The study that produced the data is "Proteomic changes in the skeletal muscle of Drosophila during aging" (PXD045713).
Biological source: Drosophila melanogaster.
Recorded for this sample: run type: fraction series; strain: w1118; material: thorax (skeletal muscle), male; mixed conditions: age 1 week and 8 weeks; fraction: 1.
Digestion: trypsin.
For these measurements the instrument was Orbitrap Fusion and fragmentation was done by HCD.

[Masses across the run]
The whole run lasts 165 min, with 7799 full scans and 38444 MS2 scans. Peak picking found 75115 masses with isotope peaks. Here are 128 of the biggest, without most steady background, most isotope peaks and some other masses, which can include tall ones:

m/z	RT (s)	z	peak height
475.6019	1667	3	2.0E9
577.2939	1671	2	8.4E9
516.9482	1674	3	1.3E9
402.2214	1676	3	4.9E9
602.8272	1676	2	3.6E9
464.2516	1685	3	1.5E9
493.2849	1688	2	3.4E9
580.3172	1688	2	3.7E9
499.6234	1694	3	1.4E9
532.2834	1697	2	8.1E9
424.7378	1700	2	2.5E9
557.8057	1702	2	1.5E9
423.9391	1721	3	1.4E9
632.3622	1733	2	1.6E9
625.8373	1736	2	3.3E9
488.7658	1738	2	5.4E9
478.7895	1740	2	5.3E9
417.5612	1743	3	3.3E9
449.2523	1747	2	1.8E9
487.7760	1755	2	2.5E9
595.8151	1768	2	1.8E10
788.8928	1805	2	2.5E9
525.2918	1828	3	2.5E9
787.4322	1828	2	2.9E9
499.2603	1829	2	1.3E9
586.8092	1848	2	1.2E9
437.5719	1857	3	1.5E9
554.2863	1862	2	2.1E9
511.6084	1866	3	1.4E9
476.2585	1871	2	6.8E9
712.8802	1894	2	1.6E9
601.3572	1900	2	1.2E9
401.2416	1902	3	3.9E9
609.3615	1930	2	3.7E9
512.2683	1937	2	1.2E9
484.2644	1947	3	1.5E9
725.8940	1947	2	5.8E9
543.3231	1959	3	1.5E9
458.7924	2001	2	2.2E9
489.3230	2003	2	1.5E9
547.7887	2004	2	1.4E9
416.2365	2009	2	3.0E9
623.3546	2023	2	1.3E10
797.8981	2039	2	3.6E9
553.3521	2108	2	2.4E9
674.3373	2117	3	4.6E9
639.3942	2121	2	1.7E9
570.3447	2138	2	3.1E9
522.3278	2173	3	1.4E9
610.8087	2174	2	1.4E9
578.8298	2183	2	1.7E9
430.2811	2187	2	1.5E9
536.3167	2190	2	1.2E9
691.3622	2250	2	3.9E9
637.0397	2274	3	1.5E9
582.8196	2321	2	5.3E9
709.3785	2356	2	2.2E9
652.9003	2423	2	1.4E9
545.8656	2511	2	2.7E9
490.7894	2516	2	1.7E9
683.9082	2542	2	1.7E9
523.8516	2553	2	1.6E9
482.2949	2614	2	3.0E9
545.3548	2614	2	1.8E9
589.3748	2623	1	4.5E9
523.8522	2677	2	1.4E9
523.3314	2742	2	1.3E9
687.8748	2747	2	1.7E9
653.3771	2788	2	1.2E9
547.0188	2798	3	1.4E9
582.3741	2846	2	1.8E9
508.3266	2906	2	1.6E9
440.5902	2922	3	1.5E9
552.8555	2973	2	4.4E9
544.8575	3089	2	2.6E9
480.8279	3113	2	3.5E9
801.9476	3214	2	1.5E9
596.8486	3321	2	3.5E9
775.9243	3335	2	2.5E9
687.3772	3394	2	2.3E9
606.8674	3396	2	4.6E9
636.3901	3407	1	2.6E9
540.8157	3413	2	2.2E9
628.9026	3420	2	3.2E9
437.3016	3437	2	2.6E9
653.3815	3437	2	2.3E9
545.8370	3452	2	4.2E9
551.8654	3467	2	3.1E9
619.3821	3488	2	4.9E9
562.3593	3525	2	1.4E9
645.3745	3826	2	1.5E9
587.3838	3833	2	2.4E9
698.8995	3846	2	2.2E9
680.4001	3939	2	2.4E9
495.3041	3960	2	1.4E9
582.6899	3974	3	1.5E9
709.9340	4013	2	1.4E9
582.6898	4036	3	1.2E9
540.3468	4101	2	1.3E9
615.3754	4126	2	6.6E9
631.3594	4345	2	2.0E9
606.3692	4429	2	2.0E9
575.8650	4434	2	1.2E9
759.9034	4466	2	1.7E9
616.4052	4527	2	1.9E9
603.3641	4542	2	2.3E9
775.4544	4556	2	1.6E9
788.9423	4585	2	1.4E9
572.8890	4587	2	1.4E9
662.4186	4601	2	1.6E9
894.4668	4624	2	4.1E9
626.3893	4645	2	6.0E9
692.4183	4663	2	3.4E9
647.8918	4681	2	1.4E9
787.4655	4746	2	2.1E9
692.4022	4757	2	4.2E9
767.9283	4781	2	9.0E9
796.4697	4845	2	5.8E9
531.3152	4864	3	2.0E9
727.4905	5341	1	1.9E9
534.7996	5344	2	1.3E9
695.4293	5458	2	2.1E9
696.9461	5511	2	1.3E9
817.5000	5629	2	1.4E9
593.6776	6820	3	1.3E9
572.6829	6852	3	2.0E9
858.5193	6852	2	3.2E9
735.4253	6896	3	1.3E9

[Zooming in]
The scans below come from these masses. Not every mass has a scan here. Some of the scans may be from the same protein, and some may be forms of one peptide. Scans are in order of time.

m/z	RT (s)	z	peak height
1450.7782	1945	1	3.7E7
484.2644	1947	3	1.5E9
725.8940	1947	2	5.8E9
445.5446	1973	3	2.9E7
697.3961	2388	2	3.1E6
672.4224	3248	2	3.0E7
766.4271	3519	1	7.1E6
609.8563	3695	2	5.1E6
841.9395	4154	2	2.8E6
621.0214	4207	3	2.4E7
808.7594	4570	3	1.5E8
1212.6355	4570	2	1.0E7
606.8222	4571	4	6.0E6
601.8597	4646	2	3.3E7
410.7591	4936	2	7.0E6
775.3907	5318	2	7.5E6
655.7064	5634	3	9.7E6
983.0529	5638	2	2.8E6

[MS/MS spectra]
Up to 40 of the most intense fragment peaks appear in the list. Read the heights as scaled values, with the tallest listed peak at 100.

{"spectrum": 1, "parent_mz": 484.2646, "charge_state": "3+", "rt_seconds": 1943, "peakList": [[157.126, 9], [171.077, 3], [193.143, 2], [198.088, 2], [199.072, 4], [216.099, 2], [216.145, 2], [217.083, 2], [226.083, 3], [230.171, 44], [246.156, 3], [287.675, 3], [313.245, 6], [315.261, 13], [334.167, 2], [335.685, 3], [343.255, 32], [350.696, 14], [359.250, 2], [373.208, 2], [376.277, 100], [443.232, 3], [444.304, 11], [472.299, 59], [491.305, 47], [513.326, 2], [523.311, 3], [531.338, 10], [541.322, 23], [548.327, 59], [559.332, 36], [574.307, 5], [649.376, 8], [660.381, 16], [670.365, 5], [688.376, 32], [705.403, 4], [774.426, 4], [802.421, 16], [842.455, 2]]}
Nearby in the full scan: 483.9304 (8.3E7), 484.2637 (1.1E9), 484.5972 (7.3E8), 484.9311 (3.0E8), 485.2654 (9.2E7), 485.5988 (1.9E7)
Matched peaks: 376.277 y1, 491.305 y2, 246.156 y2^2+, 548.327 y3, 649.376 y4, 343.255 b1, 472.299 b2, 559.332 b3, 688.376 b4, 802.421 b5, 359.250 y1-NH3, 373.208 y5-H2O^2+, 541.322 b3-H2O, 670.365 b4-H2O, 315.261 a1, 444.304 a2, 531.338 a3, 660.381 a4, 774.426 a5, 198.088 internal NT-H2O, 199.072 internal ES-H2O, 216.099 internal NT, 217.083 internal ES, 230.171 intact tag
Shortlist:
1. [TMT6plex]-LESENTGDK[TMT6plex]: 99%
From: Cuticular protein 65Au, isoform A (Cpr65Au, Q9I7Q5)

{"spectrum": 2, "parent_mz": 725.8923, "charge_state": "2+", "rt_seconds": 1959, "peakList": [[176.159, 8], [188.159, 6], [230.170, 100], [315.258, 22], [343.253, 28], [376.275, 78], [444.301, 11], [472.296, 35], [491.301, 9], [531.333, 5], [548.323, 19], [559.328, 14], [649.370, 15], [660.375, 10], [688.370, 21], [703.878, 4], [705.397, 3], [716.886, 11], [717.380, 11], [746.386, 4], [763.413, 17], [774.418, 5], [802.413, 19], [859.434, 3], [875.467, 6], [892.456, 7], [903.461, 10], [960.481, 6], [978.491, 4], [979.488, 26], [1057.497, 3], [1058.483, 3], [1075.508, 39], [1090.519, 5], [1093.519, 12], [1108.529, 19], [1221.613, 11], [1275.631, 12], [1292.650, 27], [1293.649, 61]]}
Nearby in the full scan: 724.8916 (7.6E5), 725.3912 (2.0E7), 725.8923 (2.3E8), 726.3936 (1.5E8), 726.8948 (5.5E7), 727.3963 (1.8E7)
Same neutral mass as scan 1, at another charge and at about the same time. Shared peaks include scan 1's b2, b3, b4, b5, y1, y2, y3 and y4.
Matched peaks: 376.275 y1, 491.301 y2, 548.323 y3, 649.370 y4, 763.413 y5, 892.456 y6, 979.488 y7, 1108.529 y8, 343.253 b1, 472.296 b2, 559.328 b3, 688.370 b4, 802.413 b5, 903.461 b6, 960.481 b7, 1075.508 b8, 746.386 y5-NH3, 1090.519 y8-H2O, 1057.497 b8-H2O, 1058.483 b8-NH3, 315.258 a1, 444.301 a2, 531.333 a3, 660.375 a4, 774.418 a5, 875.467 a6, 716.886 p-H2O^2+, 717.380 p-NH3^2+, 230.170 intact tag
Shortlist:
1. [TMT6plex]-LESENTGDK[TMT6plex]: 99%
From: Cuticular protein 65Au, isoform A (Cpr65Au, Q9I7Q5)

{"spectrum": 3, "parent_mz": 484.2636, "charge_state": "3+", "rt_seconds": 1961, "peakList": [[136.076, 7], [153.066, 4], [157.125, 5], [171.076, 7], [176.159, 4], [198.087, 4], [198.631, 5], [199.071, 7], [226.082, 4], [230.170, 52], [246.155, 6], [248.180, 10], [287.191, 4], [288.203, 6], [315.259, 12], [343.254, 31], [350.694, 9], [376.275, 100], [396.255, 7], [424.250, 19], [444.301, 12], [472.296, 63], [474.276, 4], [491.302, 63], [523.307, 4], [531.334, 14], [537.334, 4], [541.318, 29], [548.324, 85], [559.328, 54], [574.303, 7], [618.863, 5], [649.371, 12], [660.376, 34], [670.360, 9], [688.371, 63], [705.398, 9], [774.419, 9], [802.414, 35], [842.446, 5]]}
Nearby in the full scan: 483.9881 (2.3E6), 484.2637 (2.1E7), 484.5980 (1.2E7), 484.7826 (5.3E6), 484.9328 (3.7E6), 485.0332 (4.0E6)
The same neutral mass as scan 2, in a different charge state and at about the same time. Recurring here: scan 2's b2, b3, b4, b5, y1, y2, y3 and y4.
Matched peaks: 376.275 y1, 491.302 y2, 246.155 y2^2+, 548.324 y3, 649.371 y4, 343.254 b1, 472.296 b2, 559.328 b3, 688.371 b4, 802.414 b5, 474.276 y2-NH3, 541.318 b3-H2O, 670.360 b4-H2O, 315.259 a1, 444.301 a2, 531.334 a3, 660.376 a4, 774.419 a5, 230.170 intact tag
Shortlist:
1. [TMT6plex]-LESENTGDK[TMT6plex]: 99%
From: Cuticular protein 65Au, isoform A (Cpr65Au, Q9I7Q5)

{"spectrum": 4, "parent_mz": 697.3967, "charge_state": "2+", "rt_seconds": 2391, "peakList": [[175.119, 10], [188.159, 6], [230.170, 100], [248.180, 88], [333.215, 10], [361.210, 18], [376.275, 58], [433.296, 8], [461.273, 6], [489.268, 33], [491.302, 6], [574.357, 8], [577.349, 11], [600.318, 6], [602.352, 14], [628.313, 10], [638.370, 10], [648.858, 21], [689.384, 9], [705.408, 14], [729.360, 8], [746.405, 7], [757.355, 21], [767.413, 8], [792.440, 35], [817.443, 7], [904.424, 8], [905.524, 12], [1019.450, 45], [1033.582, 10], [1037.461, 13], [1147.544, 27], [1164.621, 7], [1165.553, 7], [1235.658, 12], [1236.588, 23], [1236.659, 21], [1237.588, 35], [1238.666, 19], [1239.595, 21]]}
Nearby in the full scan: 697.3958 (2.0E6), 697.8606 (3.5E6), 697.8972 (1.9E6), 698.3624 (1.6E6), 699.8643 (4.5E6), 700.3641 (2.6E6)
Matched peaks: 376.275 y1, 433.296 y2, 577.349 y4, 705.408 y6, 792.440 y7, 905.524 y8, 1033.582 y9, 361.210 b1, 489.268 b2, 602.352 b3, 689.384 b4, 746.405 b5, 817.443 b6, 333.215 a1, 461.273 a2, 574.357 a3, 230.170 intact tag
Shortlist:
1. [TMT6plex]-MQISGAGSGK[TMT6plex]: 99%
From: Mitochondrial 2-oxoglutarate/malate carrier protein (Dmel\CG1907, Q9VAJ9)

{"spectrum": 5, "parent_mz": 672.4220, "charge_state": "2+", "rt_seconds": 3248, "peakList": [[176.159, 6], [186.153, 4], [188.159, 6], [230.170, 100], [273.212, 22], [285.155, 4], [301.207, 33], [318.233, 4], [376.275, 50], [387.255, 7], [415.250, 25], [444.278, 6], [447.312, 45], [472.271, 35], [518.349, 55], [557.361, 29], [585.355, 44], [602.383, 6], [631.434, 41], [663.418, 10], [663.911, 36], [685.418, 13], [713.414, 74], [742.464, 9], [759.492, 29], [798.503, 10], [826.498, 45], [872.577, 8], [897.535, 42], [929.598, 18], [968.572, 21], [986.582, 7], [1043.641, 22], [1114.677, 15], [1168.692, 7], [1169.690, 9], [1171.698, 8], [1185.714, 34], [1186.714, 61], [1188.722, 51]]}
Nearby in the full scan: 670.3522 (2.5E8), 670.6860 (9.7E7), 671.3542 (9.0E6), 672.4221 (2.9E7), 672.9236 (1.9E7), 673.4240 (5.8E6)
Matched peaks: 376.275 y1, 447.312 y2, 518.349 y3, 631.434 y4, 759.492 y5, 872.577 y6, 929.598 y7, 1043.641 y8, 301.207 b1, 415.250 b2, 472.271 b3, 585.355 b4, 713.414 b5, 826.498 b6, 897.535 b7, 968.572 b8, 742.464 y5-NH3, 273.212 a1, 387.255 a2, 444.278 a3, 557.361 a4, 685.418 a5, 798.503 a6, 663.418 p-H2O^2+, 663.911 p-NH3^2+, 285.155 internal NGL, 230.170 intact tag
Shortlist:
1. [TMT6plex]-ANGLQLAAK[TMT6plex]: 99%
From: Spaghetti-squash activator, isoform C (sqa, A1Z7Y7)

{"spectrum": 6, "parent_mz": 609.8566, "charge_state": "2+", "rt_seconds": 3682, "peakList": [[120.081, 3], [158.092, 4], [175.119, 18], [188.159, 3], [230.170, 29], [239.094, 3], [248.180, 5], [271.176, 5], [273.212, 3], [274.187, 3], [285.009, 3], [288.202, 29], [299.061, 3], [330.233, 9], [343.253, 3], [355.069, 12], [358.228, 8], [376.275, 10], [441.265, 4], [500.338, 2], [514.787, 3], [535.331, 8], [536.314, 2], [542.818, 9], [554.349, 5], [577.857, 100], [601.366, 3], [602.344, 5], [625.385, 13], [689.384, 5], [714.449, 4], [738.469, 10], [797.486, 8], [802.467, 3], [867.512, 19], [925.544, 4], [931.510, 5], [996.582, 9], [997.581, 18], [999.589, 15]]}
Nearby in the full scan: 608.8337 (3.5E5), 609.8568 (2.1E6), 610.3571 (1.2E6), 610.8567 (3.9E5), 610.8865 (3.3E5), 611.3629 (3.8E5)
Matched peaks: 175.119 y1, 288.202 y2, 601.366 y5, 714.449 y6, 358.228 b1, 689.384 b4, 802.467 b5, 931.510 b6, 158.092 y1-NH3, 271.176 y2-NH3, 797.486 y7-CH4SO, 441.265 b2-CH4SO, 554.349 b3-CH4SO, 625.385 b4-CH4SO, 738.469 b5-CH4SO, 867.512 b6-CH4SO, 330.233 a1, 577.857 p-CH4SO^2+, 230.170 intact tag
Shortlist:
1. [TMT6plex]-QM[Oxidation]LALELR: 99%
From: Sarcomere length short, isoform B (sals, Q9VGN4)

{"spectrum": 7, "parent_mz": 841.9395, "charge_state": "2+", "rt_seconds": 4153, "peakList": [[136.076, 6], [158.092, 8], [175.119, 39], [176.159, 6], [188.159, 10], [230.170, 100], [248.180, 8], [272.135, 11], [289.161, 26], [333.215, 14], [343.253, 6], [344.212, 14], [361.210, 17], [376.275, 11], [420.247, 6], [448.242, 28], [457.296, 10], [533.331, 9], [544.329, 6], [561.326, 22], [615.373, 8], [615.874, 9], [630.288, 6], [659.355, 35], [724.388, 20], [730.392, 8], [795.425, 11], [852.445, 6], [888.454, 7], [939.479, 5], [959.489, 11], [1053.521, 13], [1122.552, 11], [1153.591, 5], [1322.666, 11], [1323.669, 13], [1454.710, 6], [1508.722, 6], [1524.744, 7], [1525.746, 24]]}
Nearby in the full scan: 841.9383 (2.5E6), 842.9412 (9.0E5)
Matched peaks: 175.119 y1, 289.161 y2, 888.454 y8, 959.489 y9, 1122.552 y10, 1322.666 y12, 361.210 b1, 448.242 b2, 561.326 b3, 724.388 b4, 795.425 b5, 852.445 b6, 939.479 b7, 1053.521 b8, 158.092 y1-NH3, 272.135 y2-NH3, 333.215 a1, 420.247 a2, 533.331 a3, 136.076 Y immonium, 230.170 intact tag, 1323.669 y12 13C
Shortlist:
1. [TMT6plex]-MSLYAGSNVLENR: 99%
From: PHAF1 protein CG7083 (CG7083, Q9VSH9)

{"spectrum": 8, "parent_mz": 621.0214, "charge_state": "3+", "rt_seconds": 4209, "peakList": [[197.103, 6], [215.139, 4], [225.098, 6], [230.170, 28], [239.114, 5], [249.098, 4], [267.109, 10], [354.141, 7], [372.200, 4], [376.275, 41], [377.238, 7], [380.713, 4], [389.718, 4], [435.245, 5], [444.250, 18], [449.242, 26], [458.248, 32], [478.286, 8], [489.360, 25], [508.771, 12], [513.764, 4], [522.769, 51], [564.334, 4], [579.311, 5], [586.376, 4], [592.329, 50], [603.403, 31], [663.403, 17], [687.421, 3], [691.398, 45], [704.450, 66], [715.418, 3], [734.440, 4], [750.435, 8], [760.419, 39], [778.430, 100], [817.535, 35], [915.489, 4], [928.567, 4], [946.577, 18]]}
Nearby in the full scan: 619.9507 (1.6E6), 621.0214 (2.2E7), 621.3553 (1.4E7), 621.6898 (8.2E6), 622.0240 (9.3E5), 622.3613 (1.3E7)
Matched peaks: 376.275 y1, 489.360 y2, 603.403 y3, 704.450 y4, 817.535 y5, 946.577 y6, 377.238 b1, 478.286 b2, 592.329 b3, 691.398 b4, 778.430 b5, 915.489 b6, 458.248 b6^2+, 522.769 b7^2+, 579.311 b8^2+, 586.376 y3-NH3, 687.421 y4-NH3, 928.567 y6-H2O, 760.419 b5-H2O, 449.242 b6-H2O^2+, 513.764 b7-H2O^2+, 564.334 a3, 663.403 a4, 750.435 a5, 197.103 internal SH-CO, 215.139 internal IT, 225.098 internal SH, 239.114 internal HE-CO, 249.098 internal HE-H2O, 267.109 internal HE, 354.141 internal SHE, 230.170 intact tag
Shortlist:
1. [TMT6plex]-FTNVSHEITNLK[TMT6plex]: 99%
From: Nuclear pore complex protein Nup58 (Nup58, Q9VDV3)

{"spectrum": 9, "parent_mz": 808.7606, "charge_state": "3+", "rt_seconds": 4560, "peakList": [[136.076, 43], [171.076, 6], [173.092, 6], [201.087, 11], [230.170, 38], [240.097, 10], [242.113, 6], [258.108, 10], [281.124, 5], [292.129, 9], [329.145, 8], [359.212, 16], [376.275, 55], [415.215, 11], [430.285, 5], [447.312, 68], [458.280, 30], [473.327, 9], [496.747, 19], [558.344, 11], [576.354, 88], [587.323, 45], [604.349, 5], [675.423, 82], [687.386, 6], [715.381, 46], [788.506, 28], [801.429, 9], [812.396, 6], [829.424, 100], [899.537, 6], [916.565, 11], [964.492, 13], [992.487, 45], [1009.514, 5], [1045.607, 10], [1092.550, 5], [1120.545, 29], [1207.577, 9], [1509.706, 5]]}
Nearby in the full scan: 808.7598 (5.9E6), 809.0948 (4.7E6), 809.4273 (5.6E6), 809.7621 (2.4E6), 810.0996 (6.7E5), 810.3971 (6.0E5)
Matched peaks: 376.275 y1, 447.312 y2, 576.354 y3, 675.423 y4, 788.506 y5, 916.565 y6, 1045.607 y7, 359.212 b1, 458.280 b2, 587.323 b3, 715.381 b4, 829.424 b5, 992.487 b6, 1120.545 b7, 1207.577 b8, 558.344 y3-H2O, 899.537 y6-NH3, 812.396 b5-NH3, 430.285 a2, 687.386 a4, 801.429 a5, 964.492 a6, 1092.550 a7, 173.092 internal TA, 201.087 internal AE, 240.097 internal EQ-H2O, 258.108 internal EQ, 292.129 internal YQ, 329.145 internal AEQ, 136.076 Y immonium, 230.170 intact tag
Shortlist:
1. [TMT6plex]-EVEQNYQSTAEQLVEAK[TMT6plex]: 99%
From: Sarcomere length short, isoform B (sals, Q9VGN4)

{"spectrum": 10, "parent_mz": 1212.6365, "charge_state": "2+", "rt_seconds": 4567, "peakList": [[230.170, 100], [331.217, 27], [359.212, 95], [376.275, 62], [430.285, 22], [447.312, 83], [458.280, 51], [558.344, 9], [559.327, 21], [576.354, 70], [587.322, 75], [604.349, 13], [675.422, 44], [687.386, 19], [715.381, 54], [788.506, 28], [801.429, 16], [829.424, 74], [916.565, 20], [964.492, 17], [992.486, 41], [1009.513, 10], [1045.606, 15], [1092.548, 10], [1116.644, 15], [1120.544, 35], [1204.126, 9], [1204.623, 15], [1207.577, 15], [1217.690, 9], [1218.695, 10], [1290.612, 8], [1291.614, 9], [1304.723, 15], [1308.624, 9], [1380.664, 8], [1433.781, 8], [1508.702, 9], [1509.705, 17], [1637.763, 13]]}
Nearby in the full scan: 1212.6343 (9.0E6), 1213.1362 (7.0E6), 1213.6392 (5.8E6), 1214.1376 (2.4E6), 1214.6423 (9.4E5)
Same neutral mass as scan 9, in a different charge state and at about the same time. Recurring here: that scan's b8, y1, y2, y3, y4, y5, y6 and y7.
Matched peaks: 376.275 y1, 447.312 y2, 576.354 y3, 675.422 y4, 788.506 y5, 916.565 y6, 1045.606 y7, 1116.644 y8, 1217.690 y9, 1304.723 y10, 359.212 b1, 458.280 b2, 587.322 b3, 715.381 b4, 829.424 b5, 992.486 b6, 1120.544 b7, 1207.577 b8, 1308.624 b9, 1508.702 b11, 558.344 y3-H2O, 1290.612 b9-H2O, 331.217 a1, 430.285 a2, 559.327 a3, 687.386 a4, 801.429 a5, 964.492 a6, 1092.548 a7, 1204.126 p-NH3^2+, 230.170 intact tag, 1204.623 p-NH3^2+ 13C, 1218.695 y9 13C, 1291.614 b9-H2O 13C, 1509.705 b11 13C
Shortlist:
1. [TMT6plex]-EVEQNYQSTAEQLVEAK[TMT6plex]: 99%
From: Sarcomere length short, isoform B (sals, Q9VGN4)

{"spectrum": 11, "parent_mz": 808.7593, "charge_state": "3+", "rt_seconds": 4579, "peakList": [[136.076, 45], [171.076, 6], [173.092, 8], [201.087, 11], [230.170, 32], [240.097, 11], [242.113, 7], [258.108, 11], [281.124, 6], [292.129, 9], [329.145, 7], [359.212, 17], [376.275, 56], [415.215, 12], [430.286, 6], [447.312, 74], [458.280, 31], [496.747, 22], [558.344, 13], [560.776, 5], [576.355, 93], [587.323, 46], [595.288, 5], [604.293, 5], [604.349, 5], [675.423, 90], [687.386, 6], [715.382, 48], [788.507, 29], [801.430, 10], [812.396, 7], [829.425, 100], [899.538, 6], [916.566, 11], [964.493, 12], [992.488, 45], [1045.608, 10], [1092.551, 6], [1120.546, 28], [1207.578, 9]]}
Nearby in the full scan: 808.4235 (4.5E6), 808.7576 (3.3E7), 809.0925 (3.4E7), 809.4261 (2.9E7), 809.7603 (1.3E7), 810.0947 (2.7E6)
The same neutral mass as scan 10, in a different charge state and at about the same time. Shared peaks include that scan's b8, y1, y2, y3, y4, y5, y6 and y7.
Matched peaks: 376.275 y1, 447.312 y2, 576.355 y3, 675.423 y4, 788.507 y5, 916.566 y6, 1045.608 y7, 359.212 b1, 458.280 b2, 587.323 b3, 715.382 b4, 829.425 b5, 992.488 b6, 1120.546 b7, 1207.578 b8, 558.344 y3-H2O, 899.538 y6-NH3, 812.396 b5-NH3, 430.286 a2, 687.386 a4, 801.430 a5, 964.493 a6, 1092.551 a7, 173.092 internal TA, 201.087 internal AE, 240.097 internal EQ-H2O, 258.108 internal EQ, 292.129 internal YQ, 329.145 internal AEQ, 136.076 Y immonium, 230.170 intact tag
Shortlist:
1. [TMT6plex]-EVEQNYQSTAEQLVEAK[TMT6plex]: 99%
From: Sarcomere length short, isoform B (sals, Q9VGN4)

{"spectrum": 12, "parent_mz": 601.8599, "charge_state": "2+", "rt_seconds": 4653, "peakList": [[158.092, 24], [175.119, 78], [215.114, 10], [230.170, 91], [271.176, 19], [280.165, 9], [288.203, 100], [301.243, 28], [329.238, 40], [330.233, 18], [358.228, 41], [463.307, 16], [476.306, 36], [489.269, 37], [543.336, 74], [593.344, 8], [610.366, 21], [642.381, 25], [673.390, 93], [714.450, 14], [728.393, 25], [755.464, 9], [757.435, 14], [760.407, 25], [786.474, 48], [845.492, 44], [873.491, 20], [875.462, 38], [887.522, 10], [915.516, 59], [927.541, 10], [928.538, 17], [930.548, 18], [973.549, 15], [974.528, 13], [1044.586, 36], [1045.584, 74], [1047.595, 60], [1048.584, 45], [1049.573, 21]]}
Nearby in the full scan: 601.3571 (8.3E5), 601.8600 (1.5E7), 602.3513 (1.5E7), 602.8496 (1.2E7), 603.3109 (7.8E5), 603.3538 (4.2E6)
Compared with scan 6, the neutral mass is about 15.99 Da lighter. Recurring here: that scan's b1, y1, y2 and y6. Shifted by that mass: that scan's b4 to 673.390, b5 to 786.474, b6 to 915.516.
Matched peaks: 175.119 y1, 288.203 y2, 714.450 y6, 845.492 y7, 358.228 b1, 489.269 b2, 673.390 b4, 786.474 b5, 915.516 b6, 158.092 y1-NH3, 271.176 y2-NH3, 330.233 a1, 887.522 a6, 593.344 p-NH3^2+, 230.170 intact tag
Shortlist:
1. [TMT6plex]-QMLALELR: 99%
From: Sarcomere length short, isoform B (sals, Q9VGN4)

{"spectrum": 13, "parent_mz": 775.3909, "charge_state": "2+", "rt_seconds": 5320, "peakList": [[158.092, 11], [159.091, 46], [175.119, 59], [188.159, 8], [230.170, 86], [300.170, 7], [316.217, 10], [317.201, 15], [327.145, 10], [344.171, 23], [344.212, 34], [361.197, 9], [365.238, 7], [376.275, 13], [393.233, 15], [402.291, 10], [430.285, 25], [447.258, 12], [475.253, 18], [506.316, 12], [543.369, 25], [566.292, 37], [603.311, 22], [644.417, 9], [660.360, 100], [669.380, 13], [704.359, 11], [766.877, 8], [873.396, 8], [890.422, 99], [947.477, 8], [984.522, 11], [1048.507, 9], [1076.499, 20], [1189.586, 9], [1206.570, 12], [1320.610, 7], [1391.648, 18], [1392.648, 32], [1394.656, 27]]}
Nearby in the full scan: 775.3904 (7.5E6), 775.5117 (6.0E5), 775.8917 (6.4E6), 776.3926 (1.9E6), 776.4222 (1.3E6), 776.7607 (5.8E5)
Matched peaks: 175.119 y1, 361.197 y2, 660.360 y4, 947.477 y7, 1206.570 y9, 344.212 b1, 475.253 b2, 603.311 b3, 704.359 b4, 890.422 b6, 1076.499 b7, 1189.586 b8, 158.092 y1-NH3, 344.171 y2-NH3, 873.396 b6-NH3, 316.217 a1, 447.258 a2, 1048.507 a7, 766.877 p-NH3^2+, 300.170 internal WL, 159.091 W immonium, 230.170 intact tag
Shortlist:
1. [TMT6plex]-NMQTADWLWR: 99%
From: RE73495p (B3DNM5)

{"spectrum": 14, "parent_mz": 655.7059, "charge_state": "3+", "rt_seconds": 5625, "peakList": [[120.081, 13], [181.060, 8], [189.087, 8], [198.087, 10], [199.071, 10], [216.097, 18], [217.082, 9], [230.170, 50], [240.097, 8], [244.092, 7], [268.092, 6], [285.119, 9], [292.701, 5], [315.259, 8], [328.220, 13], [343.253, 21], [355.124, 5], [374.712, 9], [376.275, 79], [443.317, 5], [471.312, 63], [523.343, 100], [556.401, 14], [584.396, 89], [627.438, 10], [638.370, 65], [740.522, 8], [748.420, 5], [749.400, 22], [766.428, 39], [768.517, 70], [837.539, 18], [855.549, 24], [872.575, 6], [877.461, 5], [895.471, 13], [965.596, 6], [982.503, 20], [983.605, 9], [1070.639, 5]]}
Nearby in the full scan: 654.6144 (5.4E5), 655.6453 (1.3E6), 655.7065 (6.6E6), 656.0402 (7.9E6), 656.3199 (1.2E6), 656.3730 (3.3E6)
Matched peaks: 376.275 y1, 523.343 y2, 638.370 y3, 766.428 y4, 895.471 y5, 982.503 y6, 343.253 b1, 471.312 b2, 584.396 b3, 768.517 b5, 855.549 b6, 983.605 b7, 1070.639 b8, 748.420 y4-H2O, 749.400 y4-NH3, 374.712 y4-H2O^2+, 877.461 y5-H2O, 837.539 b6-H2O, 965.596 b7-H2O, 315.259 a1, 443.317 a2, 556.401 a3, 740.522 a5, 189.087 internal SE-CO, 198.087 internal SQ-H2O, 199.071 internal SE-H2O, 216.097 internal SQ, 217.082 internal SE, 244.092 internal QD, 120.081 F immonium, 230.170 intact tag
Shortlist:
1. [TMT6plex]-LQLALSQSEQDFK[TMT6plex]: 99%
From: FI19443p1 (lqf, Q9VS85)

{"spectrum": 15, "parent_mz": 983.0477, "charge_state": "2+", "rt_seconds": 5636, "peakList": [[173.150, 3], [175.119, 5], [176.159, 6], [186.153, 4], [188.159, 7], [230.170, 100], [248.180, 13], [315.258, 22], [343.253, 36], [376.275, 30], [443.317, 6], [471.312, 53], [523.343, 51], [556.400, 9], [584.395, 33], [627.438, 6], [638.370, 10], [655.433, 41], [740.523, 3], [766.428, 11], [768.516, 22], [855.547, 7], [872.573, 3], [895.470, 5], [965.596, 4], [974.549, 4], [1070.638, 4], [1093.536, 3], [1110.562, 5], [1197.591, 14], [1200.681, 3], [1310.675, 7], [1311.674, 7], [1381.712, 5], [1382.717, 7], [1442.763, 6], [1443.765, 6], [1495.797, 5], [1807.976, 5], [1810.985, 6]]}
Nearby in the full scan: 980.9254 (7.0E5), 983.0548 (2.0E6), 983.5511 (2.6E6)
The same neutral mass as scan 14, in a different charge state and at about the same time. Recurring here: that scan's b5, b6, b8, y1, y2, y3, y4 and y5.
Matched peaks: 376.275 y1, 523.343 y2, 638.370 y3, 766.428 y4, 895.470 y5, 1110.562 y7, 1197.591 y8, 1310.675 y9, 1381.712 y10, 343.253 b1, 471.312 b2, 584.395 b3, 655.433 b4, 768.516 b5, 855.547 b6, 1070.638 b8, 1442.763 b11, 1093.536 y7-NH3, 965.596 b7-H2O, 315.258 a1, 443.317 a2, 556.400 a3, 627.438 a4, 740.523 a5, 974.549 p-NH3^2+, 230.170 intact tag, 1311.674 y9 13C, 1382.717 y10 13C, 1443.765 b11 13C
Shortlist:
1. [TMT6plex]-LQLALSQSEQDFK[TMT6plex]: 90%
From: FI19443p1 (lqf, Q9VS85)

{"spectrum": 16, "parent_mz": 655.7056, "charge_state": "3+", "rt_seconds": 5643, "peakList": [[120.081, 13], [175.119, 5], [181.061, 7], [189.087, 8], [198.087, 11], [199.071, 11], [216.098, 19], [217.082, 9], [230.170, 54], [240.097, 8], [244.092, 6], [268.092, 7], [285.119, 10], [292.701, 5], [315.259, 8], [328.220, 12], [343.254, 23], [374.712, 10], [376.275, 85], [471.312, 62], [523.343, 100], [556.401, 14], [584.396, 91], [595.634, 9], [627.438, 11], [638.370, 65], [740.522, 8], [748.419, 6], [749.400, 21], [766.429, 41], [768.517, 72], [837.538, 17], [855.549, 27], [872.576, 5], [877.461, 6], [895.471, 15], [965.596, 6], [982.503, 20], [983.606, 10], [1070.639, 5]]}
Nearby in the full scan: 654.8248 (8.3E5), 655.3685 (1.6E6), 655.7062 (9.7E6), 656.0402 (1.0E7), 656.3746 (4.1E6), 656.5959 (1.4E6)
Same precursor as scan 14 and at about the same time. Shared peaks include scan 14's b7, b8, y1, y2, y3, y4, y5 and y6.
Matched peaks: 376.275 y1, 523.343 y2, 638.370 y3, 766.429 y4, 895.471 y5, 982.503 y6, 343.254 b1, 471.312 b2, 584.396 b3, 768.517 b5, 855.549 b6, 983.606 b7, 1070.639 b8, 748.419 y4-H2O, 749.400 y4-NH3, 374.712 y4-H2O^2+, 877.461 y5-H2O, 837.538 b6-H2O, 965.596 b7-H2O, 315.259 a1, 556.401 a3, 740.522 a5, 189.087 internal SE-CO, 198.087 internal SQ-H2O, 199.071 internal SE-H2O, 216.098 internal SQ, 217.082 internal SE, 244.092 internal QD, 120.081 F immonium, 230.170 intact tag
Shortlist:
1. [TMT6plex]-LQLALSQSEQDFK[TMT6plex]: 99%
From: FI19443p1 (lqf, Q9VS85)

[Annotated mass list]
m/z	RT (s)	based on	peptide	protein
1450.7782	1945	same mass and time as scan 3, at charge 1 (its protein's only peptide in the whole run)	[TMT6plex]-LESENTGDK[TMT6plex]	Cpr65Au (rests on one peptide)
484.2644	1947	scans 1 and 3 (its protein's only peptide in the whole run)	[TMT6plex]-LESENTGDK[TMT6plex]	Cpr65Au (rests on one peptide)
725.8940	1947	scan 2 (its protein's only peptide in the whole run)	[TMT6plex]-LESENTGDK[TMT6plex]	Cpr65Au (rests on one peptide)
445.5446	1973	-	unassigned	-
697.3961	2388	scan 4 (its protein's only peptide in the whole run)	[TMT6plex]-MQISGAGSGK[TMT6plex]	Mitochondrial 2-oxoglutarate/malate carrier protein (Q9VAJ9) (rests on one peptide)
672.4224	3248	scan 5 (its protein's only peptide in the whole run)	[TMT6plex]-ANGLQLAAK[TMT6plex]	sqa (rests on one peptide)
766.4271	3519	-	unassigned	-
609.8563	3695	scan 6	[TMT6plex]-QM[Oxidation]LALELR	sals
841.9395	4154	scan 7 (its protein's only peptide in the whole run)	[TMT6plex]-MSLYAGSNVLENR	CG7083 (rests on one peptide)
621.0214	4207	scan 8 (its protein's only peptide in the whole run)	[TMT6plex]-FTNVSHEITNLK[TMT6plex]	Nup58 (rests on one peptide)
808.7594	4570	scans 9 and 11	[TMT6plex]-EVEQNYQSTAEQLVEAK[TMT6plex]	sals
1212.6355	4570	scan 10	[TMT6plex]-EVEQNYQSTAEQLVEAK[TMT6plex]	sals
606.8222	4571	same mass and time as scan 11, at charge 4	[TMT6plex]-EVEQNYQSTAEQLVEAK[TMT6plex]	sals
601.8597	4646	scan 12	[TMT6plex]-QMLALELR	sals
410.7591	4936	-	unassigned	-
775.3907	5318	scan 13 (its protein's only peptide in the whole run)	[TMT6plex]-NMQTADWLWR	RE73495p (B3DNM5) (rests on one peptide)
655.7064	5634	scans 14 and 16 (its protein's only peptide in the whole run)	[TMT6plex]-LQLALSQSEQDFK[TMT6plex]	lqf (rests on one peptide)
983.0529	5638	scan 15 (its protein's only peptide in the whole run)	[TMT6plex]-LQLALSQSEQDFK[TMT6plex]	lqf (rests on one peptide)

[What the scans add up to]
- Scans 6, 9, 10, 11 and 12: 2 peptides of Sarcomere length short, isoform B (sals, Q9VGN4). These scans cover residues 555-562 and 633-649 of its 935 residues.